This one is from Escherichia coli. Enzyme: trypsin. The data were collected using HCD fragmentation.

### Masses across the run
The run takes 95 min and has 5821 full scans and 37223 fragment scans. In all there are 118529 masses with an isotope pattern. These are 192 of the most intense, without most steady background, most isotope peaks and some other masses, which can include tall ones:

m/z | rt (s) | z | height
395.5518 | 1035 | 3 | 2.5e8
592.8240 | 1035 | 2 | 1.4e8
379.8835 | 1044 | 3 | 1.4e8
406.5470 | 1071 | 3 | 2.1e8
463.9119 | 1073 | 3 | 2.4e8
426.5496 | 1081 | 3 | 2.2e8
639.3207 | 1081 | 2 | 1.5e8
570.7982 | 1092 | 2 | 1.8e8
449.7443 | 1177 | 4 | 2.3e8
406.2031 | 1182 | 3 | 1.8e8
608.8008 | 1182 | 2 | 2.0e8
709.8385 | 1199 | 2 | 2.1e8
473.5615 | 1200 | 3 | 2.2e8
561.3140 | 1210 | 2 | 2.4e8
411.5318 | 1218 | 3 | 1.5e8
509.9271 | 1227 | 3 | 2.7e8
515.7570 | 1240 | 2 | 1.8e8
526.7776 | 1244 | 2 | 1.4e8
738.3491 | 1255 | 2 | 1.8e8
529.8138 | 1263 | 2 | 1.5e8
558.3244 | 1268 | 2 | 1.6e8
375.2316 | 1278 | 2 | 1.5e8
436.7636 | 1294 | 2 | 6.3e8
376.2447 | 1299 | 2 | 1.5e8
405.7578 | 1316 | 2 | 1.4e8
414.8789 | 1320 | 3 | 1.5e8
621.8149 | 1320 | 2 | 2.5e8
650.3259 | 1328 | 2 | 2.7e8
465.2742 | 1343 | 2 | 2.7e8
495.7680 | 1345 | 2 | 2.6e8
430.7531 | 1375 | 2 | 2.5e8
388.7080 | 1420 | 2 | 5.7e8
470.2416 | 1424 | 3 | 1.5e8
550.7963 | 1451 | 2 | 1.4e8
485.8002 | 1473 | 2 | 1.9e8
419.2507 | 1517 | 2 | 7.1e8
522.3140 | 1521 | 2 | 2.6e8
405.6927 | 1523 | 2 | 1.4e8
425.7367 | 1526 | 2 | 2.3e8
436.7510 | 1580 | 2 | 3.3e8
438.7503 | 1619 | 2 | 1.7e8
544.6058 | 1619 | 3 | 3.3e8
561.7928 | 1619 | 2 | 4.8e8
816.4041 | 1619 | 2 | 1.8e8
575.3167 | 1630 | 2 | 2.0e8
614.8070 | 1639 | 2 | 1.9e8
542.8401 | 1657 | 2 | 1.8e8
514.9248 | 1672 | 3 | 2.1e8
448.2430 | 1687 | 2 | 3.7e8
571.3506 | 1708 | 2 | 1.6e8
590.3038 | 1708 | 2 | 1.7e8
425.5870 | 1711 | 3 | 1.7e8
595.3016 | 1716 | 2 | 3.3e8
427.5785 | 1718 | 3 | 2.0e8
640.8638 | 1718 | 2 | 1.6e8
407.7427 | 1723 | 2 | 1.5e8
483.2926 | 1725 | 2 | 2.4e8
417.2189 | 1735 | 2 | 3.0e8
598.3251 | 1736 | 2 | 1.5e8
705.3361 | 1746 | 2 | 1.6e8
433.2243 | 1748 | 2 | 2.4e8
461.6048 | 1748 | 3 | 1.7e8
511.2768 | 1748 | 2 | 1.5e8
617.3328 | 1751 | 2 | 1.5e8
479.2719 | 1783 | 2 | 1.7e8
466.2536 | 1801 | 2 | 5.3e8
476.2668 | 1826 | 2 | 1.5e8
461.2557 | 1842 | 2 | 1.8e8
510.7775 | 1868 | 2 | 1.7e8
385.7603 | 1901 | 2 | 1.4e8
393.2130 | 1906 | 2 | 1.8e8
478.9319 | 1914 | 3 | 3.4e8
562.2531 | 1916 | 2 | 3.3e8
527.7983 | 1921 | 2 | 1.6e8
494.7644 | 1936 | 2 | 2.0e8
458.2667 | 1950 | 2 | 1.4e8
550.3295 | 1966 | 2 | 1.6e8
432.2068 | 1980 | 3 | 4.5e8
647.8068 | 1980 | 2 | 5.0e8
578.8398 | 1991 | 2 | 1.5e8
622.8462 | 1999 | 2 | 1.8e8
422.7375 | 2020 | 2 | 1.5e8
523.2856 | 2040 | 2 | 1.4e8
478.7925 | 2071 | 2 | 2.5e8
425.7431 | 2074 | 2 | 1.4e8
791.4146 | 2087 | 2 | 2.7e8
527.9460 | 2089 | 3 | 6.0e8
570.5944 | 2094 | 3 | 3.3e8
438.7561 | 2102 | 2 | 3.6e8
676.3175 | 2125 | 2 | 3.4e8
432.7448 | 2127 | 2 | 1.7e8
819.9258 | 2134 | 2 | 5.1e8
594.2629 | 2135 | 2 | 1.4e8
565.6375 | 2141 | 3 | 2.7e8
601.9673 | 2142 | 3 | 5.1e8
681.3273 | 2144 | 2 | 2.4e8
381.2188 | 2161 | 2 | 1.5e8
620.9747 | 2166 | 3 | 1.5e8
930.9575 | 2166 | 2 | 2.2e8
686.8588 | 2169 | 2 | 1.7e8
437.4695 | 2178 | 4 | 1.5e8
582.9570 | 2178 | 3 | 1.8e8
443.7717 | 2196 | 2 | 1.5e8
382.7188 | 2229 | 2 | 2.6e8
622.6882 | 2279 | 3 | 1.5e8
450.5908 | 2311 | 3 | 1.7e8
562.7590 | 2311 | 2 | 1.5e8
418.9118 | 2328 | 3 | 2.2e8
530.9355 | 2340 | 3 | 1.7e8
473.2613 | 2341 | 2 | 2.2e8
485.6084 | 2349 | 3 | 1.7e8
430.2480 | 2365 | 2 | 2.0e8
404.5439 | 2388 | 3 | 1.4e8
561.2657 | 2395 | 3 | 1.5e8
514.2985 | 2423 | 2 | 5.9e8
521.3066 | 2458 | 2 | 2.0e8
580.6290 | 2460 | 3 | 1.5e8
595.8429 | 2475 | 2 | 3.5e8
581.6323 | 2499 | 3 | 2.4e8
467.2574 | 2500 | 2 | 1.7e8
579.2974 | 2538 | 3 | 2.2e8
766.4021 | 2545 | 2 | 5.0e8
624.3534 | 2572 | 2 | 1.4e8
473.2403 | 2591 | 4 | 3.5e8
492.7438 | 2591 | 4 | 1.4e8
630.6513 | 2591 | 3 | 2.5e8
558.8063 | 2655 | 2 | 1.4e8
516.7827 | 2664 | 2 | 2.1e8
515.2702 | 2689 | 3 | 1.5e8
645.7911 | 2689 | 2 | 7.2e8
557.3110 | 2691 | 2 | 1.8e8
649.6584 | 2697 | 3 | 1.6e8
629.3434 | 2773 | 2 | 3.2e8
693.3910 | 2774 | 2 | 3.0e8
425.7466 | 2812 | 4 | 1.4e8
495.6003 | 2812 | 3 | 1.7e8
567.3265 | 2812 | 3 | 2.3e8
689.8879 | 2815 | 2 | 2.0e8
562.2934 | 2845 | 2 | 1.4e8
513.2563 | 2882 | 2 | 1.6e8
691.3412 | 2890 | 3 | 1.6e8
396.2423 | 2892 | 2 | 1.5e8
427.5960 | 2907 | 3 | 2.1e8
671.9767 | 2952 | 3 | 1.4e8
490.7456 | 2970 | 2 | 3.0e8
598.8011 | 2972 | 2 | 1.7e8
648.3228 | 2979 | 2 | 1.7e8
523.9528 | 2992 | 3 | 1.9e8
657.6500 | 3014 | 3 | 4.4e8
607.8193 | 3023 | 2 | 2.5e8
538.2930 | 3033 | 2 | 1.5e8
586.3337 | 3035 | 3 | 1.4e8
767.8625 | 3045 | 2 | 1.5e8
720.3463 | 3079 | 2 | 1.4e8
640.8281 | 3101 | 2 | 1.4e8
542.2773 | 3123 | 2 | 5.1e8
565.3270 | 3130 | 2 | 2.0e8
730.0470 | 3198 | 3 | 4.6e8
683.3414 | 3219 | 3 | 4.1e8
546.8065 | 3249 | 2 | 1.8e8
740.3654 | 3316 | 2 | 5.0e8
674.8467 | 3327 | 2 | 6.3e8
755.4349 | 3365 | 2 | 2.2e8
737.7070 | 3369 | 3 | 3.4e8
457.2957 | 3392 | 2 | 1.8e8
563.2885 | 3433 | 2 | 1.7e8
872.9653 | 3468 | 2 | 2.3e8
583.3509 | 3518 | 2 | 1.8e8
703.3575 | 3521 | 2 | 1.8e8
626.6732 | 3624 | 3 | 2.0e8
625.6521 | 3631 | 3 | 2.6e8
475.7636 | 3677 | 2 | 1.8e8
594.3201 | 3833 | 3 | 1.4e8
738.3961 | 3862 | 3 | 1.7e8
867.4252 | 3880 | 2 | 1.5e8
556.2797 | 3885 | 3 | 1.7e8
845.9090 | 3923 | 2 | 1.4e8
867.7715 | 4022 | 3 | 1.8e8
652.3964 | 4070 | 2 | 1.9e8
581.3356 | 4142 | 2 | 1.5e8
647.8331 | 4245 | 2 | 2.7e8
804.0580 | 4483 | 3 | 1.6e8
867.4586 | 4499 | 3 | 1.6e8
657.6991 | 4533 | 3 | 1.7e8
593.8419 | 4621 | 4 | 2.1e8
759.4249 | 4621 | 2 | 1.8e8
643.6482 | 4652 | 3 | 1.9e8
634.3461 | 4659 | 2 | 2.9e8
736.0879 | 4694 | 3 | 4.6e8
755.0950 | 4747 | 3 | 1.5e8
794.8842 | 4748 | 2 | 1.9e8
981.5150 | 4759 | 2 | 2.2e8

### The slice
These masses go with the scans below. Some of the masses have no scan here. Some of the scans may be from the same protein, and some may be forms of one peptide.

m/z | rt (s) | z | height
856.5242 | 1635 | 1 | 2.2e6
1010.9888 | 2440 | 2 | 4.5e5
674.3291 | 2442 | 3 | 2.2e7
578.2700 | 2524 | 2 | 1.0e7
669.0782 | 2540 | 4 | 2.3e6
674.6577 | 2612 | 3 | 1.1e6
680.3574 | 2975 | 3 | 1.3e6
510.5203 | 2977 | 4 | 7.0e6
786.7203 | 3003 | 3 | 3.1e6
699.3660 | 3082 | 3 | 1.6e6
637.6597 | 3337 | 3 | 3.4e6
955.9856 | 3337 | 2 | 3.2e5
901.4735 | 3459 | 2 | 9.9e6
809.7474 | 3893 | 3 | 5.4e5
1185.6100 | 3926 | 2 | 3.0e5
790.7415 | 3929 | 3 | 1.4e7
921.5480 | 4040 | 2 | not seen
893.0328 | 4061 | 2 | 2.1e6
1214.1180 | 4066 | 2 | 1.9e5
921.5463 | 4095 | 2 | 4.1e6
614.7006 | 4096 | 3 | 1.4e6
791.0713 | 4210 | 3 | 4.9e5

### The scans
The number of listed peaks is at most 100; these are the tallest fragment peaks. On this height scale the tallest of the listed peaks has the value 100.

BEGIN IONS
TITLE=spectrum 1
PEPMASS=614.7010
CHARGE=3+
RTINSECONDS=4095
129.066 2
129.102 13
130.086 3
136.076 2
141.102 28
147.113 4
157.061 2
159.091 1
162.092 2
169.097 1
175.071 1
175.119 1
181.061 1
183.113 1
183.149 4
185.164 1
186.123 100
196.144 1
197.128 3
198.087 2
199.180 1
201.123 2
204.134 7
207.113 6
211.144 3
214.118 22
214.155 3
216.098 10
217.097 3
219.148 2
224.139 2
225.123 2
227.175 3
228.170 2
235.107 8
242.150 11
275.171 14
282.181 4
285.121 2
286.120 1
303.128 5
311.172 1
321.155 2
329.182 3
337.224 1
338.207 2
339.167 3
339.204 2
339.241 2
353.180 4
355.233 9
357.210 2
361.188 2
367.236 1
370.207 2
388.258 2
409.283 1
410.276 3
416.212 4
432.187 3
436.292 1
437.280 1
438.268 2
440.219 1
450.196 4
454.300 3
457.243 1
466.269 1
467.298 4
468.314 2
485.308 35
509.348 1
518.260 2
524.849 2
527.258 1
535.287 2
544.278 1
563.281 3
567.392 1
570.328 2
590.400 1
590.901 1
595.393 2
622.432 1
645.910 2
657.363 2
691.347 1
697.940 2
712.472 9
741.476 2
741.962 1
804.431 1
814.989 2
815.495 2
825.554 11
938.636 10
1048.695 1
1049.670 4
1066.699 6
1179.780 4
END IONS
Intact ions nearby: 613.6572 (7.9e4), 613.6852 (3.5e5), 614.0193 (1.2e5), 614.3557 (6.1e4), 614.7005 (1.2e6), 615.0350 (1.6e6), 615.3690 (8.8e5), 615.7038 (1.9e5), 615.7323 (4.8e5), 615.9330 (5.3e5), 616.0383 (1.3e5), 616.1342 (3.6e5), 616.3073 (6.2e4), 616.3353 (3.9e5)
Peak labels: {"y1": 147.113, "y2": 204.134, "y3": 275.171, "y4": 388.258, "y5": 485.308, "y7": 712.472, "y8": 825.554, "y9": 938.636, "y10": 1066.699, "y11": 1179.780, "y11++": 590.400, "y13++": 697.940, "y15++": 814.989, "b2": 214.118, "b3": 361.188, "y1-H2O": 129.102, "y1-NH3": 130.086, "y10-NH3": 1049.670, "y12-NH3++": 645.910, "a2": 186.123, "AG internal": 129.066, "SS-H2O internal": 157.061, "SS internal": 175.071, "PI-CO internal": 183.149, "SQ-H2O internal": 198.087, "LL-CO internal": 199.180, "FS-CO internal": 207.113, "PI internal": 211.144, "QL-CO internal": 214.155, "SQ internal": 216.098, "FS-H2O internal": 217.097, "LL internal": 227.175, "VK internal": 228.170, "FS internal": 235.107, "QL internal": 242.150, "PIA internal": 282.181, "SSQ-H2O internal": 285.121, "SSQ internal": 303.128, "SQL-H2O internal": 311.172, "SQL internal": 329.182, "PIAG internal": 339.204, "KPI internal": 339.241, "LQL internal": 355.233, "QLQ internal": 370.207, "KPIA internal": 410.276, "SSQL internal": 416.212, "FSSQ internal": 450.196, "QLLV internal": 454.300, "SQLQ internal": 457.243, "y11++ M+1": 590.901, "y15++ M+1": 815.495}
Shortlist:
1. [+57.0215]-GVFSSQLQLLVKPIAGK (confidence 70%)
Protein: Protein YdgA (ydgA, P77804), if the peptide is right

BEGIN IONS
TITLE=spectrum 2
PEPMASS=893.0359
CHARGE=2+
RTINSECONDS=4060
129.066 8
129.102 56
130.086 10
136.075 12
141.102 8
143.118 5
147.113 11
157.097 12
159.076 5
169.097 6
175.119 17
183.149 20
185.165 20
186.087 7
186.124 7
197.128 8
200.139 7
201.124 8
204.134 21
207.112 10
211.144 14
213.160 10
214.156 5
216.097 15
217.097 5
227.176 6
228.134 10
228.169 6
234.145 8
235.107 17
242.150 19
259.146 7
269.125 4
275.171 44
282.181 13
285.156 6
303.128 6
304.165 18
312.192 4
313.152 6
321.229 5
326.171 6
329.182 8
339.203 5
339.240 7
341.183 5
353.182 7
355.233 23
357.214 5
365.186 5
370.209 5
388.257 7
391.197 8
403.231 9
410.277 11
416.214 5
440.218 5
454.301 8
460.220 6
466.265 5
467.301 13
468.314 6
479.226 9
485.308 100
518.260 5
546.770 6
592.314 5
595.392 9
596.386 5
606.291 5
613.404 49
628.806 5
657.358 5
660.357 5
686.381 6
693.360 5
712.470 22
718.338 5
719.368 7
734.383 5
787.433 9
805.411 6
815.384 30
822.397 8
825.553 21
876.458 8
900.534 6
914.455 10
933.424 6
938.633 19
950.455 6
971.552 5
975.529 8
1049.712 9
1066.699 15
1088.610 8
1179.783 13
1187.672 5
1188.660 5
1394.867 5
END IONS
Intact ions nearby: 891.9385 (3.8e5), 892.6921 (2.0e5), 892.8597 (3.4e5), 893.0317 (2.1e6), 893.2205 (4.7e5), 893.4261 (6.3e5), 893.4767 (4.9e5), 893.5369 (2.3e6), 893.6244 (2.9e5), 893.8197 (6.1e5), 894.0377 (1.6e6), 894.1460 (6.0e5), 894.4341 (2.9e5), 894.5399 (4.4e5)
Peak labels: {"y1": 147.113, "y2": 204.134, "y3": 275.171, "y4": 388.257, "y5": 485.308, "y6": 613.404, "y7": 712.470, "y8": 825.553, "y9": 938.633, "y10": 1066.699, "y11": 1179.783, "y13": 1394.867, "b2": 157.097, "b3": 304.165, "b4": 391.197, "b6": 606.291, "b7": 719.368, "y1-NH3": 130.086, "y2-H2O": 186.124, "b5-H2O": 460.220, "a2": 129.102, "AG internal": 129.066, "PI-CO internal": 183.149, "LV-CO internal": 185.165, "FS-CO internal": 207.112, "PI internal": 211.144, "LV internal": 213.160, "QL-CO internal": 214.156, "SQ internal": 216.097, "FS-H2O internal": 217.097, "LL internal": 227.176, "VK internal": 228.169, "FS internal": 235.107, "QL internal": 242.150, "PIA internal": 282.181, "SSQ internal": 303.128, "SQL internal": 329.182, "PIAG internal": 339.203, "KPI internal": 339.240, "LQL internal": 355.233, "QLQ internal": 370.209, "KPIA internal": 410.277, "SSQL internal": 416.214, "QLLV internal": 454.301}
Shortlist:
1. GVFSSQLQLLVKPIAGK (confidence 99%)
Protein: Protein YdgA (ydgA, P77804)

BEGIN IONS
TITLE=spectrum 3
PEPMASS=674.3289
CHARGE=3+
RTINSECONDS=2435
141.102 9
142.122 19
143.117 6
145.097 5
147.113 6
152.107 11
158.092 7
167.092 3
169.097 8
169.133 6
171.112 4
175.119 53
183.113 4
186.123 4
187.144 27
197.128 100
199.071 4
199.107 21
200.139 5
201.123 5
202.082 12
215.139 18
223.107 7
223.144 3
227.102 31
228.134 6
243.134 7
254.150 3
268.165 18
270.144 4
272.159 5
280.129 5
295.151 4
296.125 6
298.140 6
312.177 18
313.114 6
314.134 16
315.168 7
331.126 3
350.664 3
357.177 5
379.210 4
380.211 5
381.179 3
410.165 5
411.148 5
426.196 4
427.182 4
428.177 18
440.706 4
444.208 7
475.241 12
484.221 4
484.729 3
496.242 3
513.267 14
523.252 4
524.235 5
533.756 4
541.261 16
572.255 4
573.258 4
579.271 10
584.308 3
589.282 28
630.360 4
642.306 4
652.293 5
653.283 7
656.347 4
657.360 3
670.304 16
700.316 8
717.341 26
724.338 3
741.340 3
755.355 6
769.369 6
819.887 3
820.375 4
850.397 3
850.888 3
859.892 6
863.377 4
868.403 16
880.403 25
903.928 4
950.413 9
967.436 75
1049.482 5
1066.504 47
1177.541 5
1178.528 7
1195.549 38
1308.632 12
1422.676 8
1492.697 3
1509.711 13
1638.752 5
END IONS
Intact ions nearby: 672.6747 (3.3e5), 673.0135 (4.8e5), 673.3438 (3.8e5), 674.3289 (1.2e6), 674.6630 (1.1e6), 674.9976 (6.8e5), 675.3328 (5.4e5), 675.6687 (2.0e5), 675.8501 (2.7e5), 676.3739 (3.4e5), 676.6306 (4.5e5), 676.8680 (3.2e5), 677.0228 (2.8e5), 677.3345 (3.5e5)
Peak labels: {"y1": 175.119, "y2": 312.177, "y3": 475.241, "y4": 589.282, "y5": 717.341, "y6": 880.403, "y6++": 440.706, "y7": 967.436, "y7++": 484.221, "y8": 1066.504, "y8++": 533.756, "y9": 1195.549, "y10": 1308.632, "y11": 1422.676, "y12": 1509.711, "y12++": 755.355, "y13": 1638.752, "y14++": 868.403, "y14+++": 579.271, "y15++": 903.928, "b2": 215.139, "y1-NH3": 158.092, "y4-NH3": 572.255, "y5-NH3": 700.316, "y5-NH3++": 350.664, "y6-NH3": 863.377, "y7-NH3": 950.413, "y8-NH3": 1049.482, "y9-H2O": 1177.541, "y9-NH3": 1178.528, "y14-NH3++": 859.892, "b2-H2O": 197.128, "b3-H2O": 268.165, "a2": 187.144, "AP-CO internal": 141.102, "AP internal": 169.097, "PE-CO internal": 199.107, "NL-CO internal": 200.139, "SN internal": 202.082, "PE internal": 227.102, "NL internal": 228.134, "LE internal": 243.134, "TAP internal": 270.144, "APE-H2O internal": 280.129, "PES-H2O internal": 296.125, "APE internal": 298.140, "ESN-H2O internal": 313.114, "PES internal": 314.134, "SNL internal": 315.168, "ESN internal": 331.126, "NLE internal": 357.177, "PESN internal": 428.177, "ESNL internal": 444.208, "PESNL internal": 541.261, "PESNLE internal": 670.304}
Shortlist:
1. LTAPESNLEVSYQNYHR (confidence 99%)
Protein: Protein YdgA (ydgA, P77804)

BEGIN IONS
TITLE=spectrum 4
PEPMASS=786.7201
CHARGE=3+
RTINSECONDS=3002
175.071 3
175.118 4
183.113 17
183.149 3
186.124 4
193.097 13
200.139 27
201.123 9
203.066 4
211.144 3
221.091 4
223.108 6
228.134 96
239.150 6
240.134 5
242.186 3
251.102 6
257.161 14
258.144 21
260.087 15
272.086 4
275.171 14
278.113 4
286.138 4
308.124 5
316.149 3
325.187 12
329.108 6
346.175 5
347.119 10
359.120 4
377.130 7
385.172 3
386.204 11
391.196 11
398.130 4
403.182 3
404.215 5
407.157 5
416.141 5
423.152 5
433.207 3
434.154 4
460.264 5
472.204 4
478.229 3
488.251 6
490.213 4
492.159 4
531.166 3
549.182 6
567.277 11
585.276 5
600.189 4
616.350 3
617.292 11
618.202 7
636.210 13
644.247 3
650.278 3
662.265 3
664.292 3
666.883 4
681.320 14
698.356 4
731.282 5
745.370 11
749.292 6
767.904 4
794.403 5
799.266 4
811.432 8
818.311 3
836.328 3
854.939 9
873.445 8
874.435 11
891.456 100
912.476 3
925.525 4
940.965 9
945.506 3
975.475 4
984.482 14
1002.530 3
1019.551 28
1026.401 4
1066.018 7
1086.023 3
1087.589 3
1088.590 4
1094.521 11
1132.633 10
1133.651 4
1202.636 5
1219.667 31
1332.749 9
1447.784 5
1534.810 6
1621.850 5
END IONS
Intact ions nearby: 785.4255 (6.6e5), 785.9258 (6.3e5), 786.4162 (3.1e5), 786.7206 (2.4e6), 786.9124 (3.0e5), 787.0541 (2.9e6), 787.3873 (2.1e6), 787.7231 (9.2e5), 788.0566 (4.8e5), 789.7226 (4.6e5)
Peak labels: {"y2": 275.171, "y3": 404.215, "y4": 567.277, "y5": 681.320, "y6": 794.403, "y7": 891.456, "y8": 1019.551, "y9": 1132.633, "y10": 1219.667, "y11": 1332.749, "y11++": 666.883, "y12": 1447.784, "y13": 1534.810, "y13++": 767.904, "y14": 1621.850, "y14++": 811.432, "y15++": 854.939, "y17++": 940.965, "y18++": 984.482, "y19++": 1066.018, "y20++": 1094.521, "b2": 228.134, "b3": 391.196, "b4": 478.229, "b6": 650.278, "b10": 1026.401, "y2-H2O": 257.161, "y2-NH3": 258.144, "y3-H2O": 386.204, "y5-NH3": 664.292, "y7-H2O": 873.445, "y7-NH3": 874.435, "y8-NH3": 1002.530, "y10-NH3": 1202.636, "y18-H2O++": 975.475, "a2": 200.139, "SS internal": 175.071, "IS-H2O internal": 183.113, "PL-CO internal": 183.149, "GY-CO internal": 193.097, "IS internal": 201.123, "DS internal": 203.066, "PL internal": 211.144, "GY internal": 221.091, "YS-CO internal": 223.108, "LK internal": 242.186, "YS internal": 251.102, "SGD internal": 260.087, "NY internal": 278.113, "GYS internal": 308.124, "SDI internal": 316.149, "PLN internal": 325.187, "SGDS internal": 347.119, "DSSS internal": 377.130, "SSDI internal": 403.182, "NYE internal": 407.157, "YSGD internal": 423.152, "PLNY internal": 488.251, "PLNYE internal": 617.292}
Shortlist:
1. [+57.0215]-IGYSGDSSSDISLKPLNYEQK (confidence 85%)
Protein: Protein YdgA (ydgA, P77804)

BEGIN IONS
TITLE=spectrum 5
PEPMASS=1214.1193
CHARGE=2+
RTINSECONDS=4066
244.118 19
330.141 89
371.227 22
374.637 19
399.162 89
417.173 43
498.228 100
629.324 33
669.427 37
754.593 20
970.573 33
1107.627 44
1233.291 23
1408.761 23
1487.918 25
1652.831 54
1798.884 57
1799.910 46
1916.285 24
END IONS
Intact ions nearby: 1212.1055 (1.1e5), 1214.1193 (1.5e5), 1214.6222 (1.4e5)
Peak labels: {"y6": 669.427, "y9": 970.573, "y10": 1107.627, "y13": 1408.761, "b3": 330.141, "b4": 417.173, "b6": 629.324, "y3-NH3": 371.227, "b4-H2O": 399.162, "b5-H2O": 498.228}
Shortlist:
1. [+57.0215]-SGQSVIFNESVDHGPFPLAQLK (confidence 40%)
Protein: Protein YdgA (ydgA, P77804), if the peptide is right

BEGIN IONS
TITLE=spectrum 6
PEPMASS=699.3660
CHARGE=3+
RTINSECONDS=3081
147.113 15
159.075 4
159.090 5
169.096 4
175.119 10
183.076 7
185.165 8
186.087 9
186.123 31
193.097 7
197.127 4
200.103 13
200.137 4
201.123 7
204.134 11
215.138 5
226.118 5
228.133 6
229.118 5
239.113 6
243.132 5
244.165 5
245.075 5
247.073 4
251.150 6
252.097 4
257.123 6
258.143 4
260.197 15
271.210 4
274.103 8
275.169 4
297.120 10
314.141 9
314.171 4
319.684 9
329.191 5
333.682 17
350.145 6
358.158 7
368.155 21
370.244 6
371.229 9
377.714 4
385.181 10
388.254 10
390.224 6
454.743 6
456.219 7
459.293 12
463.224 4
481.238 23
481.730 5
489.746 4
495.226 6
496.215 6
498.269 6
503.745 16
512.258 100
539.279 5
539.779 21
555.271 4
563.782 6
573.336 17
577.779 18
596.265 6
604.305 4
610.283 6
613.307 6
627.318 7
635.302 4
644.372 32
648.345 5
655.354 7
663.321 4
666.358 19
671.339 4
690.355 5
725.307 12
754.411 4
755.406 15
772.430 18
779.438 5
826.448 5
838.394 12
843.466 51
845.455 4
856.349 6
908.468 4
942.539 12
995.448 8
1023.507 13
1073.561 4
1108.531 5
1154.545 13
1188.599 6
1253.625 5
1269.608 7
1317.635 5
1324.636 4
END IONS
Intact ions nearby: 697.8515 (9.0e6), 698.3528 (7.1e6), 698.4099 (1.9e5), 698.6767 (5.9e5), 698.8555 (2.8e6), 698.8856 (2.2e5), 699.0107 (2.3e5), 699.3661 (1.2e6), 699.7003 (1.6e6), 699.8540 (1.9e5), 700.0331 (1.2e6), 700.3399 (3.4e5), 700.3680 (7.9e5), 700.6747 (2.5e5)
Peak labels: {"y1": 147.113, "y2": 260.197, "y3": 388.254, "y4": 459.293, "y5": 573.336, "y6": 644.372, "y7": 772.430, "y8": 843.466, "y9": 942.539, "y10": 1073.561, "y11": 1188.599, "y12": 1317.635, "b1": 186.123, "b5": 666.358, "b5++": 333.682, "b6": 779.438, "b6++": 390.224, "b7++": 454.743, "b8": 1023.507, "b8++": 512.258, "b9": 1154.545, "b9++": 577.779, "b10": 1253.625, "b10++": 627.318, "b11": 1324.636, "y3-H2O": 370.244, "y3-NH3": 371.229, "y6-NH3++": 314.171, "y7-NH3": 755.406, "y8-NH3": 826.448, "b5-H2O": 648.345, "b8-NH3++": 503.745, "a2": 271.210, "AN internal": 186.087, "AQ internal": 200.103, "IE-CO internal": 215.138, "TH internal": 239.113, "IE internal": 243.132, "ED internal": 245.075, "DM internal": 247.073, "HL internal": 251.150, "ANA internal": 257.123, "ETH-H2O internal": 350.145, "LED internal": 358.158, "ETH internal": 368.155, "AQAN internal": 385.181, "IETH internal": 481.238}
Shortlist:
1. [+57.0215]-KIETHLEDMVAQANAQLK (confidence 85%)
Protein: Protein YdgA (ydgA, P77804)

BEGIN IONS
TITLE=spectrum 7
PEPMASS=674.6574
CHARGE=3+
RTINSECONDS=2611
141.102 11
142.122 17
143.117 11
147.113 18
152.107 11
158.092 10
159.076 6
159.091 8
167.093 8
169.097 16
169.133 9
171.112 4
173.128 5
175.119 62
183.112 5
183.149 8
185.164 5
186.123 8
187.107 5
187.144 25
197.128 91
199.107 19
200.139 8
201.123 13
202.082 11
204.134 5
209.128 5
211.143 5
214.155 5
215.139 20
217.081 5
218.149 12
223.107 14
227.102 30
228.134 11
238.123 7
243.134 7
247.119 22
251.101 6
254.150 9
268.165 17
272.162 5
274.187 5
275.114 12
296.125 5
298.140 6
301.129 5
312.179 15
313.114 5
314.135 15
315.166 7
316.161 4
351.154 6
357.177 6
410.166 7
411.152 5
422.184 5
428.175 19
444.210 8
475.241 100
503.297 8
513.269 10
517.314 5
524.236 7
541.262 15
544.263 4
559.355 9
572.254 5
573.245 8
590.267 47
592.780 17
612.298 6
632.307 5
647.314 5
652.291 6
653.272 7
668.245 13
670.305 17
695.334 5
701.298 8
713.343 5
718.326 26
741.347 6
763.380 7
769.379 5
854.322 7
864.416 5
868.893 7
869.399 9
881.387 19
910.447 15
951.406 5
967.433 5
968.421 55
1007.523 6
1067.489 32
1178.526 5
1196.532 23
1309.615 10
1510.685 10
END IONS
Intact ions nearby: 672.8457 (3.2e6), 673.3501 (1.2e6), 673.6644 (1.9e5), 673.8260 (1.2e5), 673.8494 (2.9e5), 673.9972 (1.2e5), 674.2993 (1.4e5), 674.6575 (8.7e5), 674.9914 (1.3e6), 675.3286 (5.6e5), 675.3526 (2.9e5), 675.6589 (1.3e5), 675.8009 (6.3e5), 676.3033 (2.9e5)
Against scan 3, the neutral mass is about 0.99 Da heavier. Shared peaks include scan 3's b2, y1, y2 and y3. Moved by the same mass: that scan's y4 to 590.267, y5 to 718.326, y6 to 881.387, y7 to 968.421, y8 to 1067.489.
Peak labels: {"y1": 175.119, "y2": 312.179, "y3": 475.241, "y3++": 238.123, "y4": 590.267, "y5": 718.326, "y6": 881.387, "y7": 968.421, "y8": 1067.489, "y9": 1196.532, "y10": 1309.615, "y12": 1510.685, "y14++": 868.893, "b2": 215.139, "b7": 713.343, "y1-NH3": 158.092, "y4-H2O": 572.254, "y4-NH3": 573.245, "y5-NH3": 701.298, "y5-NH3++": 351.154, "y9-H2O": 1178.526, "b2-H2O": 197.128, "b3-H2O": 268.165, "b7-H2O": 695.334, "a2": 187.144, "AP-CO internal": 141.102, "AP internal": 169.097, "VS internal": 187.107, "PE-CO internal": 199.107, "NL-CO internal": 200.139, "SN internal": 202.082, "ES internal": 217.081, "SY-CO internal": 223.107, "PE internal": 227.102, "NL internal": 228.134, "LE internal": 243.134, "SY internal": 251.101, "PES-H2O internal": 296.125, "APE internal": 298.140, "YH internal": 301.129, "PES internal": 314.135, "SNL internal": 315.166, "NLE internal": 357.177, "PESN internal": 428.175, "ESNL internal": 444.210, "PESNL internal": 541.262, "PESNLE internal": 670.305, "y14++ M+1": 869.399}
Shortlist:
1. LTAPESNLEVSYQN[+0.9840]YHR (confidence 99%)
Protein: Protein YdgA (ydgA, P77804)

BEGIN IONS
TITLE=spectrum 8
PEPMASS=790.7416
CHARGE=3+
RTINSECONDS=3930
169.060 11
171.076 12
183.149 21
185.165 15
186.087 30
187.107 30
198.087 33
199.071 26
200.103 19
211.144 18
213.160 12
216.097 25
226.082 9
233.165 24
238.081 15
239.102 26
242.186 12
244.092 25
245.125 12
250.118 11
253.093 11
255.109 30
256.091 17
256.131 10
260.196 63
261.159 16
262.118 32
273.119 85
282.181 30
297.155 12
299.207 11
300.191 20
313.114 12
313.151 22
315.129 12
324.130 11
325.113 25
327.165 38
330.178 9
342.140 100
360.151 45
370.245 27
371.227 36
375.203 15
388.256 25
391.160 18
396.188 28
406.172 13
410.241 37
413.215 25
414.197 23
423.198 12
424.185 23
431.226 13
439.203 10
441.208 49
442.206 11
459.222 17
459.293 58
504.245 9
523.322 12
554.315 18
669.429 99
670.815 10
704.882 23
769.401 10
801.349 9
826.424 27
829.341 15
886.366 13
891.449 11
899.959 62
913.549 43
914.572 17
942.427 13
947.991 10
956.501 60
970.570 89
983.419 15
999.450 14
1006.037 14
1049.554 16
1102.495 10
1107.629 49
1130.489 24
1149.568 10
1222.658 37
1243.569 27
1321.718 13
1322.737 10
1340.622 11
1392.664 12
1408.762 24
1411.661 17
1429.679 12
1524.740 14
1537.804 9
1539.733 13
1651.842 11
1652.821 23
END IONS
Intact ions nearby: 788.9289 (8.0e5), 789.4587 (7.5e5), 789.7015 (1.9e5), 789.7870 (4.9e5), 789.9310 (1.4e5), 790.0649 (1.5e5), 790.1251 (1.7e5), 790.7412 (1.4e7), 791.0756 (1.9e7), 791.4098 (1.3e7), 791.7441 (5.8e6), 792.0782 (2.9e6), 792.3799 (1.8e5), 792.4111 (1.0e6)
Peak labels: {"y2": 260.196, "y3": 388.256, "y4": 459.293, "y6": 669.429, "y8": 913.549, "y9": 970.570, "y10": 1107.629, "y10++": 554.315, "y11": 1222.658, "y12": 1321.718, "y13": 1408.762, "y13++": 704.882, "y14": 1537.804, "y14++": 769.401, "y15": 1651.842, "y15++": 826.424, "y16++": 899.959, "y17++": 956.501, "y18++": 1006.037, "y19++": 1049.554, "b3": 273.119, "b4": 360.151, "b5": 459.222, "y2-H2O": 242.186, "y3-H2O": 370.245, "y3-NH3": 371.227, "y16-NH3++": 891.449, "y17-NH3++": 947.991, "b3-H2O": 255.109, "b3-NH3": 256.091, "b4-H2O": 342.140, "b5-H2O": 441.208, "a3": 245.125, "a5": 431.226, "PL-CO internal": 183.149, "VI-CO internal": 185.165, "GQ internal": 186.087, "SV internal": 187.107, "QS-H2O internal": 198.087, "AQ internal": 200.103, "PL internal": 211.144, "VI internal": 213.160, "QS internal": 216.097, "NE-H2O internal": 226.082, "IF-CO internal": 233.165, "NE internal": 244.092, "DH internal": 253.093, "IF internal": 261.159, "FN internal": 262.118, "PLA internal": 282.181, "SVI internal": 300.191, "IFN internal": 375.203, "FNE internal": 391.160, "PLAQ internal": 410.241, "IFNE internal": 504.245, "PLAQL internal": 523.322}
Shortlist:
1. SGQSVIFNESVDHGPFPLAQLK (confidence 98%)
Protein: Protein YdgA (ydgA, P77804)

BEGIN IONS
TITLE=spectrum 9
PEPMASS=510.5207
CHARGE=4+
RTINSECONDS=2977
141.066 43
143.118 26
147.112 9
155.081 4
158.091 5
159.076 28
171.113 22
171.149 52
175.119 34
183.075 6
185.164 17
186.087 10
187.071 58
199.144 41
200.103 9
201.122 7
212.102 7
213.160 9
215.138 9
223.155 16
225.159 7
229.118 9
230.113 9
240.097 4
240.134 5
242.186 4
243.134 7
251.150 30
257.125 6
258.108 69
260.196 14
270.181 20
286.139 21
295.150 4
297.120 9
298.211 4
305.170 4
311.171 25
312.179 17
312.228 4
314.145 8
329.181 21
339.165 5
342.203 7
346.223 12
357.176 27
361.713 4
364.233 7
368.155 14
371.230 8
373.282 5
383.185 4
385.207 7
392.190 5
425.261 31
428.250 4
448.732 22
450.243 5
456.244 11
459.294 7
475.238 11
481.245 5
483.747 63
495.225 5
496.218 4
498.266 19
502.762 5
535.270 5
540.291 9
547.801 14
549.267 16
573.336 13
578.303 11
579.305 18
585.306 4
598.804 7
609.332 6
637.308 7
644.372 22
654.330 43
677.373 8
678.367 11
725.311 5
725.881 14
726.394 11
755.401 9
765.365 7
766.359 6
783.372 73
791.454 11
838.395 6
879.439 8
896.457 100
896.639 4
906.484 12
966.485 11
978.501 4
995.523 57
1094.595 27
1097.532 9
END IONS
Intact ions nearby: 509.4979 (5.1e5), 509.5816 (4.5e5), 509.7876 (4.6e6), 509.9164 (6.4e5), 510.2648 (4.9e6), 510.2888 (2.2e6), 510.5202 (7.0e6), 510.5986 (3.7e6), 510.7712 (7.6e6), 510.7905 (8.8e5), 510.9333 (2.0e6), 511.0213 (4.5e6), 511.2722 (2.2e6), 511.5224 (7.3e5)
Compared with scan 6, the neutral mass is about 57.02 Da lighter. Shared peaks include scan 6's y1, y2, y4, y5 and y6. Moved by the same mass, divided by the ion's charge: scan 6's b5 to 609.332, b5++ to 305.170, b6++ to 361.713, b8 to 966.485, b8++ to 483.747.
Peak labels: {"y1": 147.112, "y2": 260.196, "y4": 459.294, "y5": 573.336, "y6": 644.372, "b2": 242.186, "b3": 371.230, "b5": 609.332, "b5++": 305.170, "b6++": 361.713, "b8": 966.485, "b8++": 483.747, "b9": 1097.532, "b9++": 549.267, "b10++": 598.804, "y7-NH3": 755.401, "b2-NH3": 225.159, "b8-NH3++": 475.238}
Shortlist:
1. KIETHLEDMVAQANAQLK (confidence 90%)
Protein: Protein YdgA (ydgA, P77804)

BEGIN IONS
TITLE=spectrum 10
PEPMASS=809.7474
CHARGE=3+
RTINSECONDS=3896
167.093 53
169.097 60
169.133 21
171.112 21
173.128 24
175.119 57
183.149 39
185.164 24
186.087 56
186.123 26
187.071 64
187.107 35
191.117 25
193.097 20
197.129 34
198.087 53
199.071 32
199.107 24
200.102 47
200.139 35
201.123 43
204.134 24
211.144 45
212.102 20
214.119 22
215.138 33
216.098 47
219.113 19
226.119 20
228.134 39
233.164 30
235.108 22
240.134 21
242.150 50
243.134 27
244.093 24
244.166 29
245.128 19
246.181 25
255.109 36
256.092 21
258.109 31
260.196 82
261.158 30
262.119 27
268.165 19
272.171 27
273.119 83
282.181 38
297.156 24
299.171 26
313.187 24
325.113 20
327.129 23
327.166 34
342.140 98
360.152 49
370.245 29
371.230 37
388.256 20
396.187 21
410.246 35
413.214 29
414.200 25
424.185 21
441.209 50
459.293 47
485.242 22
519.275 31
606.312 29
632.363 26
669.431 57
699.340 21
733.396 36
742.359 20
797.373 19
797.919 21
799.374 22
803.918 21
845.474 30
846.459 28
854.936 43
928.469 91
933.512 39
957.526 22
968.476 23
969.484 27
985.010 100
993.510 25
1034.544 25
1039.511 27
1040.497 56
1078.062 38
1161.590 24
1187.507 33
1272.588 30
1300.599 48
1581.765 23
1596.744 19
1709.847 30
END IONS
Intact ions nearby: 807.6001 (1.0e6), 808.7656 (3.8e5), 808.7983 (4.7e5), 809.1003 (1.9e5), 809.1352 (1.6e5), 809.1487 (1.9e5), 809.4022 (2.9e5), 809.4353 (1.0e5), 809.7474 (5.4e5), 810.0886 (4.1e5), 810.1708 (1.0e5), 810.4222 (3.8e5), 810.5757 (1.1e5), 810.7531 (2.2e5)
Against scan 8, the neutral mass is about 57.02 Da heavier. The peaks in common include scan 8's b3, b4, y2, y3, y4 and y6. Shifted by that mass, divided by the ion's charge: scan 8's y13++ to 733.396, y14++ to 797.919, y15++ to 854.936, y16++ to 928.469, y17++ to 985.010.
Peak labels: {"y2": 260.196, "y3": 388.256, "y4": 459.293, "y6": 669.431, "y13++": 733.396, "y14++": 797.919, "y15++": 854.936, "y16++": 928.469, "y17++": 985.010, "y18++": 1034.544, "y19++": 1078.062, "b3": 273.119, "b4": 360.152, "y3-H2O": 370.245, "y3-NH3": 371.230, "y21-H2O++": 1161.590, "b3-H2O": 255.109, "b3-NH3": 256.092, "b4-H2O": 342.140, "b5-H2O": 441.209, "b15-H2O++": 797.373, "a3": 245.128, "PLA internal": 282.181, "LAQ internal": 313.187}
Shortlist:
1. SGQSVIFNESVDH[+57.0215]GPFPLAQLK (confidence 65%)
2. SGQSVIFNESVD[+57.0215]HGPFPLAQLK (confidence 10%)
The peaks do not settle the modification site.
Protein: Protein YdgA (ydgA, P77804), if the peptide is right

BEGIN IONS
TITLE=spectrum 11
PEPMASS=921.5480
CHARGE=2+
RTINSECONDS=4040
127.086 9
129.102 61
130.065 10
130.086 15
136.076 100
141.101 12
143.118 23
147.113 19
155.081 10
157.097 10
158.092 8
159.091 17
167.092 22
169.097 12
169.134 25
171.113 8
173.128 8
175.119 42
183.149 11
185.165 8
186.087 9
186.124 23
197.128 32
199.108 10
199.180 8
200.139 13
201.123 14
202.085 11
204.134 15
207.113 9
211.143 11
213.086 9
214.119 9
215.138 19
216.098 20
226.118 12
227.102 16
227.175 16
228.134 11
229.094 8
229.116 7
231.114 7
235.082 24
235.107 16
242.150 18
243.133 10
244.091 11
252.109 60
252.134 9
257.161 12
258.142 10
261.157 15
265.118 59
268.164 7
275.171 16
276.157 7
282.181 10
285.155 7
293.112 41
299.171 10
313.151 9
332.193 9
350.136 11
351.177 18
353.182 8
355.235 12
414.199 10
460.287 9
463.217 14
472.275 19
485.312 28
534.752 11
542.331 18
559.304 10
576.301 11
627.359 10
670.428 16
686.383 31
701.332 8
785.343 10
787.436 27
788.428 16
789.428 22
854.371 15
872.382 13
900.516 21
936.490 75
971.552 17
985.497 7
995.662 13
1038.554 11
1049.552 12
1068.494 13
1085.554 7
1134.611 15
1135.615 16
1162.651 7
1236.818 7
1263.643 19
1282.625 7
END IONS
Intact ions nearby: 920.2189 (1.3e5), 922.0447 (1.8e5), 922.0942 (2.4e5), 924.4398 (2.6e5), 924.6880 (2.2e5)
Peak labels: {"y1": 147.113, "y2": 204.134, "y3": 275.171, "y5": 485.312, "y6": 670.428, "y9": 995.662, "y11": 1236.818, "b2": 157.097, "y1-NH3": 130.086, "y2-H2O": 186.124, "y3-H2O": 257.161, "y3-NH3": 258.142, "a2": 129.102}
Shortlist:
1. GVFSSQLQLLVK[+57.0215]PIAGK (confidence 35%)
Protein: Protein YdgA (ydgA, P77804), if the peptide is right

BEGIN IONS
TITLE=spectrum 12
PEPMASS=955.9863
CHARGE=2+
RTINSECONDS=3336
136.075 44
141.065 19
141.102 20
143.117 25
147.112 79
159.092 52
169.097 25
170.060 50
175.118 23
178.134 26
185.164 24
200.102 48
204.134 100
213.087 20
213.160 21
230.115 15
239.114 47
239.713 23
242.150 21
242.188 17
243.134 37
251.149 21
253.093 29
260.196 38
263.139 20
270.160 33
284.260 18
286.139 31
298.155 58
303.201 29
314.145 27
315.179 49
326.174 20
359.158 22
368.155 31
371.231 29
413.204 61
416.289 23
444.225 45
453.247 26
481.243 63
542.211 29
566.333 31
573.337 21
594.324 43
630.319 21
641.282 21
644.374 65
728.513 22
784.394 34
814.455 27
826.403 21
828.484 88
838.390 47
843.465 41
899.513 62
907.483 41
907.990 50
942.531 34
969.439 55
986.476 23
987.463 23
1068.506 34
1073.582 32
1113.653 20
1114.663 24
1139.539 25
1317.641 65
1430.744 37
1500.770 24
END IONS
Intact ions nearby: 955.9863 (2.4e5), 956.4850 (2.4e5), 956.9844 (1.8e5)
Compared with scan 9, this peptide measures about 128.10 Da lighter. Recurring here: that scan's y1, y2, y5 and y6. Shifted by that mass: scan 9's b3 to 243.134 (b2 here), b5 to 481.243 (b4 here), b8 to 838.390 (b7 here), b9 to 969.439 (b8 here).
Peak labels: {"y1": 147.112, "y2": 260.196, "y5": 573.337, "y6": 644.374, "y8": 843.465, "y9": 942.531, "y10": 1073.582, "y12": 1317.641, "y13": 1430.744, "y14++": 784.394, "b2": 243.134, "b4": 481.243, "b5": 594.324, "b7": 838.390, "b8": 969.439, "b9": 1068.506, "b10": 1139.539, "b15++": 826.403, "y2-H2O": 242.188, "y3-NH3": 371.231, "b3-H2O": 326.174, "a4": 453.247, "a5": 566.333, "QAN internal": 314.145, "ETH internal": 368.155}
Shortlist:
1. IETHLEDMVAQANAQLK (confidence 99%)
Protein: Protein YdgA (ydgA, P77804)

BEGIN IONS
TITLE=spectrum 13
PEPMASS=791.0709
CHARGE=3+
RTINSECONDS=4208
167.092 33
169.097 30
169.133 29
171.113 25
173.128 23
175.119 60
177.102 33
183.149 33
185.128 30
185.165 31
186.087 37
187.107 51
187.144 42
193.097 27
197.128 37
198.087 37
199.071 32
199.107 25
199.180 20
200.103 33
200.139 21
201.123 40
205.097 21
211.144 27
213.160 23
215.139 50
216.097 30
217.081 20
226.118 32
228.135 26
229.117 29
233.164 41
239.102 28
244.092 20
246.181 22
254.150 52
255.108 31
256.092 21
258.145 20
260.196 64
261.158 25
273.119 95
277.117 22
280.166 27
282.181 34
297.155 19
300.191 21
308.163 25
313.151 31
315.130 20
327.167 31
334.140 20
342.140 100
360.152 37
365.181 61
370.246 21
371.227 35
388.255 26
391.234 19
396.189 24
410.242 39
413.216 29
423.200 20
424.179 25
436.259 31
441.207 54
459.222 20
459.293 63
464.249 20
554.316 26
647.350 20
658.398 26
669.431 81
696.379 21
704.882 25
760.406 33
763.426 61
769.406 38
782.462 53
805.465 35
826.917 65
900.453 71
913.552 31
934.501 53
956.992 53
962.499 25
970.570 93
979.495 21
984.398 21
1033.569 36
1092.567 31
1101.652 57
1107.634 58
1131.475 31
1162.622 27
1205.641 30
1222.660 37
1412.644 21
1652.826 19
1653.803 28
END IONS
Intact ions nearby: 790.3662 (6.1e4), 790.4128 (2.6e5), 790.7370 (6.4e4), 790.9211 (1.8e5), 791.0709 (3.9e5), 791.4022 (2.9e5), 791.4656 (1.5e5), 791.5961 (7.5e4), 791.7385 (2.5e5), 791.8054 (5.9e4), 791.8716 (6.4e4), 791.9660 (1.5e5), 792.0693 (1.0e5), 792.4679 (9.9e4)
Against scan 8, this peptide measures about 0.99 Da heavier. Recurring here: that scan's y6, y8, y9, y10, y10++, y11, y13++ and y14++. Shifted by that mass, divided by the ion's charge: scan 8's y15 to 1652.826, y15++ to 826.917, y16++ to 900.453, y17++ to 956.992.
Peak labels: {"y2": 260.196, "y3": 388.255, "y4": 459.293, "y6": 669.431, "y8": 913.552, "y9": 970.570, "y10": 1107.634, "y10++": 554.316, "y11": 1222.660, "y13++": 704.882, "y14++": 769.406, "y15": 1652.826, "y15++": 826.917, "y16++": 900.453, "y17++": 956.992, "b3": 273.119, "b4": 360.152, "b5": 459.222, "y3-H2O": 370.246, "y3-NH3": 371.227, "y11-NH3": 1205.641, "y14-H2O++": 760.406, "b3-H2O": 255.108, "b3-NH3": 256.092, "b4-H2O": 342.140, "b5-H2O": 441.207, "PLA internal": 282.181, "SVI internal": 300.191, "PLAQ internal": 410.242}
Shortlist:
1. SGQSVIFN[+0.9840]ESVDHGPFPLAQLK (confidence 98%)
Protein: Protein YdgA (ydgA, P77804)

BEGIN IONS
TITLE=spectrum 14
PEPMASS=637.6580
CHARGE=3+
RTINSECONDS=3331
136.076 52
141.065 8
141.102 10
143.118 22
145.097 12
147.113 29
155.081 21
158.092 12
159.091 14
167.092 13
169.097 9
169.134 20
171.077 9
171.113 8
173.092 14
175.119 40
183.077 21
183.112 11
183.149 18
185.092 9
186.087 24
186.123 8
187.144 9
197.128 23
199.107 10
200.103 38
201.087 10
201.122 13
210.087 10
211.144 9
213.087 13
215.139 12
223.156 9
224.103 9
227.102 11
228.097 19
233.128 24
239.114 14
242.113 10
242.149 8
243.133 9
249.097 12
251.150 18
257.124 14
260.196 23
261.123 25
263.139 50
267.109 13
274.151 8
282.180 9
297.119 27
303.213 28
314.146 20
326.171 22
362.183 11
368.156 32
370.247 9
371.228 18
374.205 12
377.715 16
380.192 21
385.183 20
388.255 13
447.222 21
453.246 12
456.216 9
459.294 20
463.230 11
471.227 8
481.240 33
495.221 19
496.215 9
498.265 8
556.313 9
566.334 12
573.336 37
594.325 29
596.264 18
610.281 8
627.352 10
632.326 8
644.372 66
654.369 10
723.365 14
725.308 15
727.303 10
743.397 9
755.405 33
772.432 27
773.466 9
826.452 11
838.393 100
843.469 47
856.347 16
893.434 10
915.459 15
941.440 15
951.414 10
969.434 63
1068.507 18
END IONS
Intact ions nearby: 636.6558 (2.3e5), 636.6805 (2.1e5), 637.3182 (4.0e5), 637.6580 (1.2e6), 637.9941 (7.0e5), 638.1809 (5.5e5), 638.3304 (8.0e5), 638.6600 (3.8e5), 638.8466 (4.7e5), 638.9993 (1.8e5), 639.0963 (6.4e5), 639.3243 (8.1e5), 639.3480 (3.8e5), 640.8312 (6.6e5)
Same neutral mass as scan 12, in a different charge state and at about the same time. The peaks in common include that scan's b7, b8, b9, y1, y2, y5, y6 and y8.
Peak labels: {"y1": 147.113, "y2": 260.196, "y3": 388.255, "y4": 459.294, "y5": 573.336, "y6": 644.372, "y7": 772.432, "y8": 843.469, "b2": 243.133, "b4": 481.240, "b5": 594.325, "b6": 723.365, "b6++": 362.183, "b7": 838.393, "b8": 969.434, "b9": 1068.507, "y3-H2O": 370.247, "y3-NH3": 371.228, "y5-NH3": 556.313, "y6-NH3": 627.352, "y7-NH3": 755.405, "b3-H2O": 326.171, "b4-H2O": 463.230, "b8-H2O": 951.414, "a2": 215.139, "a4": 453.246, "a8": 941.440, "ANA internal": 257.124, "QAN internal": 314.146, "ETH internal": 368.156, "HLE internal": 380.192, "AQAN internal": 385.183, "HLED internal": 495.221}
Shortlist:
1. IETHLEDMVAQANAQLK (confidence 99%)
Protein: Protein YdgA (ydgA, P77804)

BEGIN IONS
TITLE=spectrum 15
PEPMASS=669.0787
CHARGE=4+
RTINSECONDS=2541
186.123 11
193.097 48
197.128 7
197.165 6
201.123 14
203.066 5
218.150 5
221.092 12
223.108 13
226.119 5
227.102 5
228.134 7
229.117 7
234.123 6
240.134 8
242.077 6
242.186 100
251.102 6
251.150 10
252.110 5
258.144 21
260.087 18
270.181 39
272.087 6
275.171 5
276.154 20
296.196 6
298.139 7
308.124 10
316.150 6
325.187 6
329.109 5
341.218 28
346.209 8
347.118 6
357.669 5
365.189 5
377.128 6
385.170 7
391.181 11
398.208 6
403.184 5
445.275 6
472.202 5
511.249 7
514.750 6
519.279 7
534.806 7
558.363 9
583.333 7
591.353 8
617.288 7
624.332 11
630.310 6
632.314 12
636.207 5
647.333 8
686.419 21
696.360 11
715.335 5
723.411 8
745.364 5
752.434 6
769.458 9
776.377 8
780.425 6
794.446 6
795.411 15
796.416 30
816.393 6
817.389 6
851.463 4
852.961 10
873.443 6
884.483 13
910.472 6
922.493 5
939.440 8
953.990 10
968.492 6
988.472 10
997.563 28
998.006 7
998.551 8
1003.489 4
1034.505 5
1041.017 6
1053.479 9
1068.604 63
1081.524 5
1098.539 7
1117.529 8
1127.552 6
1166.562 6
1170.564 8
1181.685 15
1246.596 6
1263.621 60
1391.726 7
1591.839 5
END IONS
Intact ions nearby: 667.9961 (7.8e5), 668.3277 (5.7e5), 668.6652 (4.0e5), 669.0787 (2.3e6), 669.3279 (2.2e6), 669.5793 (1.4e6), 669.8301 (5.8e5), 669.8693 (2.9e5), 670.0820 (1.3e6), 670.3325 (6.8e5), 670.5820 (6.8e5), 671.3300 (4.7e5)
Peak labels: {"y2": 276.154, "y3": 391.181, "y4": 519.279, "y5": 647.333, "y6": 776.377, "y7": 939.440, "y8": 1053.479, "y9": 1166.562, "y10": 1263.621, "y10++": 632.314, "y11": 1391.726, "y11++": 696.360, "y13": 1591.839, "y13++": 796.416, "y14++": 852.961, "y15++": 910.472, "y16++": 953.990, "y18++": 1041.017, "y19++": 1098.539, "y21++": 1170.564, "y2-H2O": 258.144, "y5-NH3": 630.310, "y10-NH3": 1246.596, "b15-H2O++": 745.364, "SGD-H2O internal": 242.077, "SGD internal": 260.087, "SDI-H2O internal": 298.139, "GYS internal": 308.124, "SDI internal": 316.150, "PLN internal": 325.187, "SGDS internal": 347.118, "DSSS internal": 377.128, "SSDI internal": 403.184, "PLNYE internal": 617.288}
Shortlist:
1. IGYSGDSSSDISLKPLNYEQKDEK (confidence 99%)
Protein: Protein YdgA (ydgA, P77804)

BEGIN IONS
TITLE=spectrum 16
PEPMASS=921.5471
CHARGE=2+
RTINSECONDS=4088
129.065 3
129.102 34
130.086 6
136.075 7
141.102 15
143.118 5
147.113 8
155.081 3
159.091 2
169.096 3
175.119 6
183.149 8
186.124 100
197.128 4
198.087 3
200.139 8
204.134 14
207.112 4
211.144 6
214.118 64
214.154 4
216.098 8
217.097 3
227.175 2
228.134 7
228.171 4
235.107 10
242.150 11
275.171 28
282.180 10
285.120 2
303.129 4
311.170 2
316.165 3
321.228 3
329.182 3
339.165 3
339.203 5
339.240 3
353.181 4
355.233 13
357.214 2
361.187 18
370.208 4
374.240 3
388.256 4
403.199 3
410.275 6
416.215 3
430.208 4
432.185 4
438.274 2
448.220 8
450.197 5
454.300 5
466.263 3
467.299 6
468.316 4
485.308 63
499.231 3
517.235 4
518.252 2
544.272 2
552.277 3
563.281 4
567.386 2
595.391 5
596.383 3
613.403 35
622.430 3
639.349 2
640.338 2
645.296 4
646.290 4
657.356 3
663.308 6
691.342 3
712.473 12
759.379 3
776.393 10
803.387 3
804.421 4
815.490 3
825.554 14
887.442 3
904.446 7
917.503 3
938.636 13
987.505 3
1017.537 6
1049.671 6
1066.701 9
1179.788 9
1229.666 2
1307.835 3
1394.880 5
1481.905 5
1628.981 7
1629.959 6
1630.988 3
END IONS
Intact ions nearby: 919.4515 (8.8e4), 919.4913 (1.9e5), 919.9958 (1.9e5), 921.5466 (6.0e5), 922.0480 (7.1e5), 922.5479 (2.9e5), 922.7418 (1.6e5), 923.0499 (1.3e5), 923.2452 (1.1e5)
Against scan 2, the neutral mass is about 57.02 Da heavier. The peaks in common include that scan's y5, y6, y7, y8, y9, y10, y11 and y13. Moved by the same mass: that scan's b2 to 214.118, b3 to 361.187, b4 to 448.220, b6 to 663.308, b7 to 776.393.
Peak labels: {"y1": 147.113, "y2": 204.134, "y3": 275.171, "y4": 388.256, "y5": 485.308, "y6": 613.403, "y7": 712.473, "y8": 825.554, "y9": 938.636, "y10": 1066.701, "y11": 1179.788, "y12": 1307.835, "y13": 1394.880, "y14": 1481.905, "y15": 1628.981, "b2": 214.118, "b3": 361.187, "b4": 448.220, "b6": 663.308, "b7": 776.393, "b8": 904.446, "b9": 1017.537, "y1-H2O": 129.102, "y1-NH3": 130.086, "y10-NH3": 1049.671, "b4-H2O": 430.208, "b5-H2O": 517.235, "b6-H2O": 645.296, "b6-NH3": 646.290, "a2": 186.124, "AG internal": 129.065, "PI-CO internal": 183.149, "SQ-H2O internal": 198.087, "FS-CO internal": 207.112, "PI internal": 211.144, "QL-CO internal": 214.154, "SQ internal": 216.098, "FS-H2O internal": 217.097, "LL internal": 227.175, "VK internal": 228.171, "FS internal": 235.107, "QL internal": 242.150, "PIA internal": 282.180, "SSQ-H2O internal": 285.120, "SSQ internal": 303.129, "SQL-H2O internal": 311.170, "SQL internal": 329.182, "PIAG internal": 339.203, "KPI internal": 339.240, "LQL internal": 355.233, "QLQ internal": 370.208, "KPIA internal": 410.275, "SSQL internal": 416.215, "FSSQ internal": 450.197, "QLLV internal": 454.300, "LQLL internal": 468.316}
Shortlist:
1. [+57.0215]-GVFSSQLQLLVKPIAGK (confidence 75%)
Protein: Protein YdgA (ydgA, P77804), if the peptide is right

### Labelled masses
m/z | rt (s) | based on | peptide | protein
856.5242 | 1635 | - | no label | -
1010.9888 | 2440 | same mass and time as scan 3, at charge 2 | LTAPESNLEVSYQNYHR | ydgA
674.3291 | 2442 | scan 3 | LTAPESNLEVSYQNYHR | ydgA
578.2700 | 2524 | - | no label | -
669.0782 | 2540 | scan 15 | IGYSGDSSSDISLKPLNYEQKDEK | ydgA
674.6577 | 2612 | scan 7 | LTAPESNLEVSYQN[+0.9840]YHR | ydgA
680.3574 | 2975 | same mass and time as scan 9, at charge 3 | KIETHLEDMVAQANAQLK | ydgA
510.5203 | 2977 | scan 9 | KIETHLEDMVAQANAQLK | ydgA
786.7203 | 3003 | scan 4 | [+57.0215]-IGYSGDSSSDISLKPLNYEQK | ydgA
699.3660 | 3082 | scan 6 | [+57.0215]-KIETHLEDMVAQANAQLK | ydgA
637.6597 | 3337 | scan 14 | IETHLEDMVAQANAQLK | ydgA
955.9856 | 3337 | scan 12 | IETHLEDMVAQANAQLK | ydgA
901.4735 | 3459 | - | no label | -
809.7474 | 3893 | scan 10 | SGQSVIFNESVDH[+57.0215]GPFPLAQLK (uncertain) | ydgA, if the peptide is right
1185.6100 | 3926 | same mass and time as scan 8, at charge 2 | SGQSVIFNESVDHGPFPLAQLK | ydgA
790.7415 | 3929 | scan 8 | SGQSVIFNESVDHGPFPLAQLK | ydgA
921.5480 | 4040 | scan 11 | GVFSSQLQLLVK[+57.0215]PIAGK (only a guess) | ydgA, if the peptide is right
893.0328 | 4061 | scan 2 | GVFSSQLQLLVKPIAGK | ydgA
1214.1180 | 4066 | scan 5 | [+57.0215]-SGQSVIFNESVDHGPFPLAQLK (only a guess) | ydgA, if the peptide is right
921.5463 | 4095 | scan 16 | [+57.0215]-GVFSSQLQLLVKPIAGK (uncertain) | ydgA, if the peptide is right
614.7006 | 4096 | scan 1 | [+57.0215]-GVFSSQLQLLVKPIAGK (uncertain) | ydgA, if the peptide is right
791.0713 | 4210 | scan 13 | SGQSVIFN[+0.9840]ESVDHGPFPLAQLK | ydgA

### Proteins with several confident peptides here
- Scans 2, 3, 4, 6, 7, 8, 9, 12, 13, 14 and 15: 7 peptides of Protein YdgA (ydgA, P77804). These scans cover residues 28-79, 86-107 and 147-170 of its 502 residues. Scans 1, 5, 10, 11 and 16 may belong here too.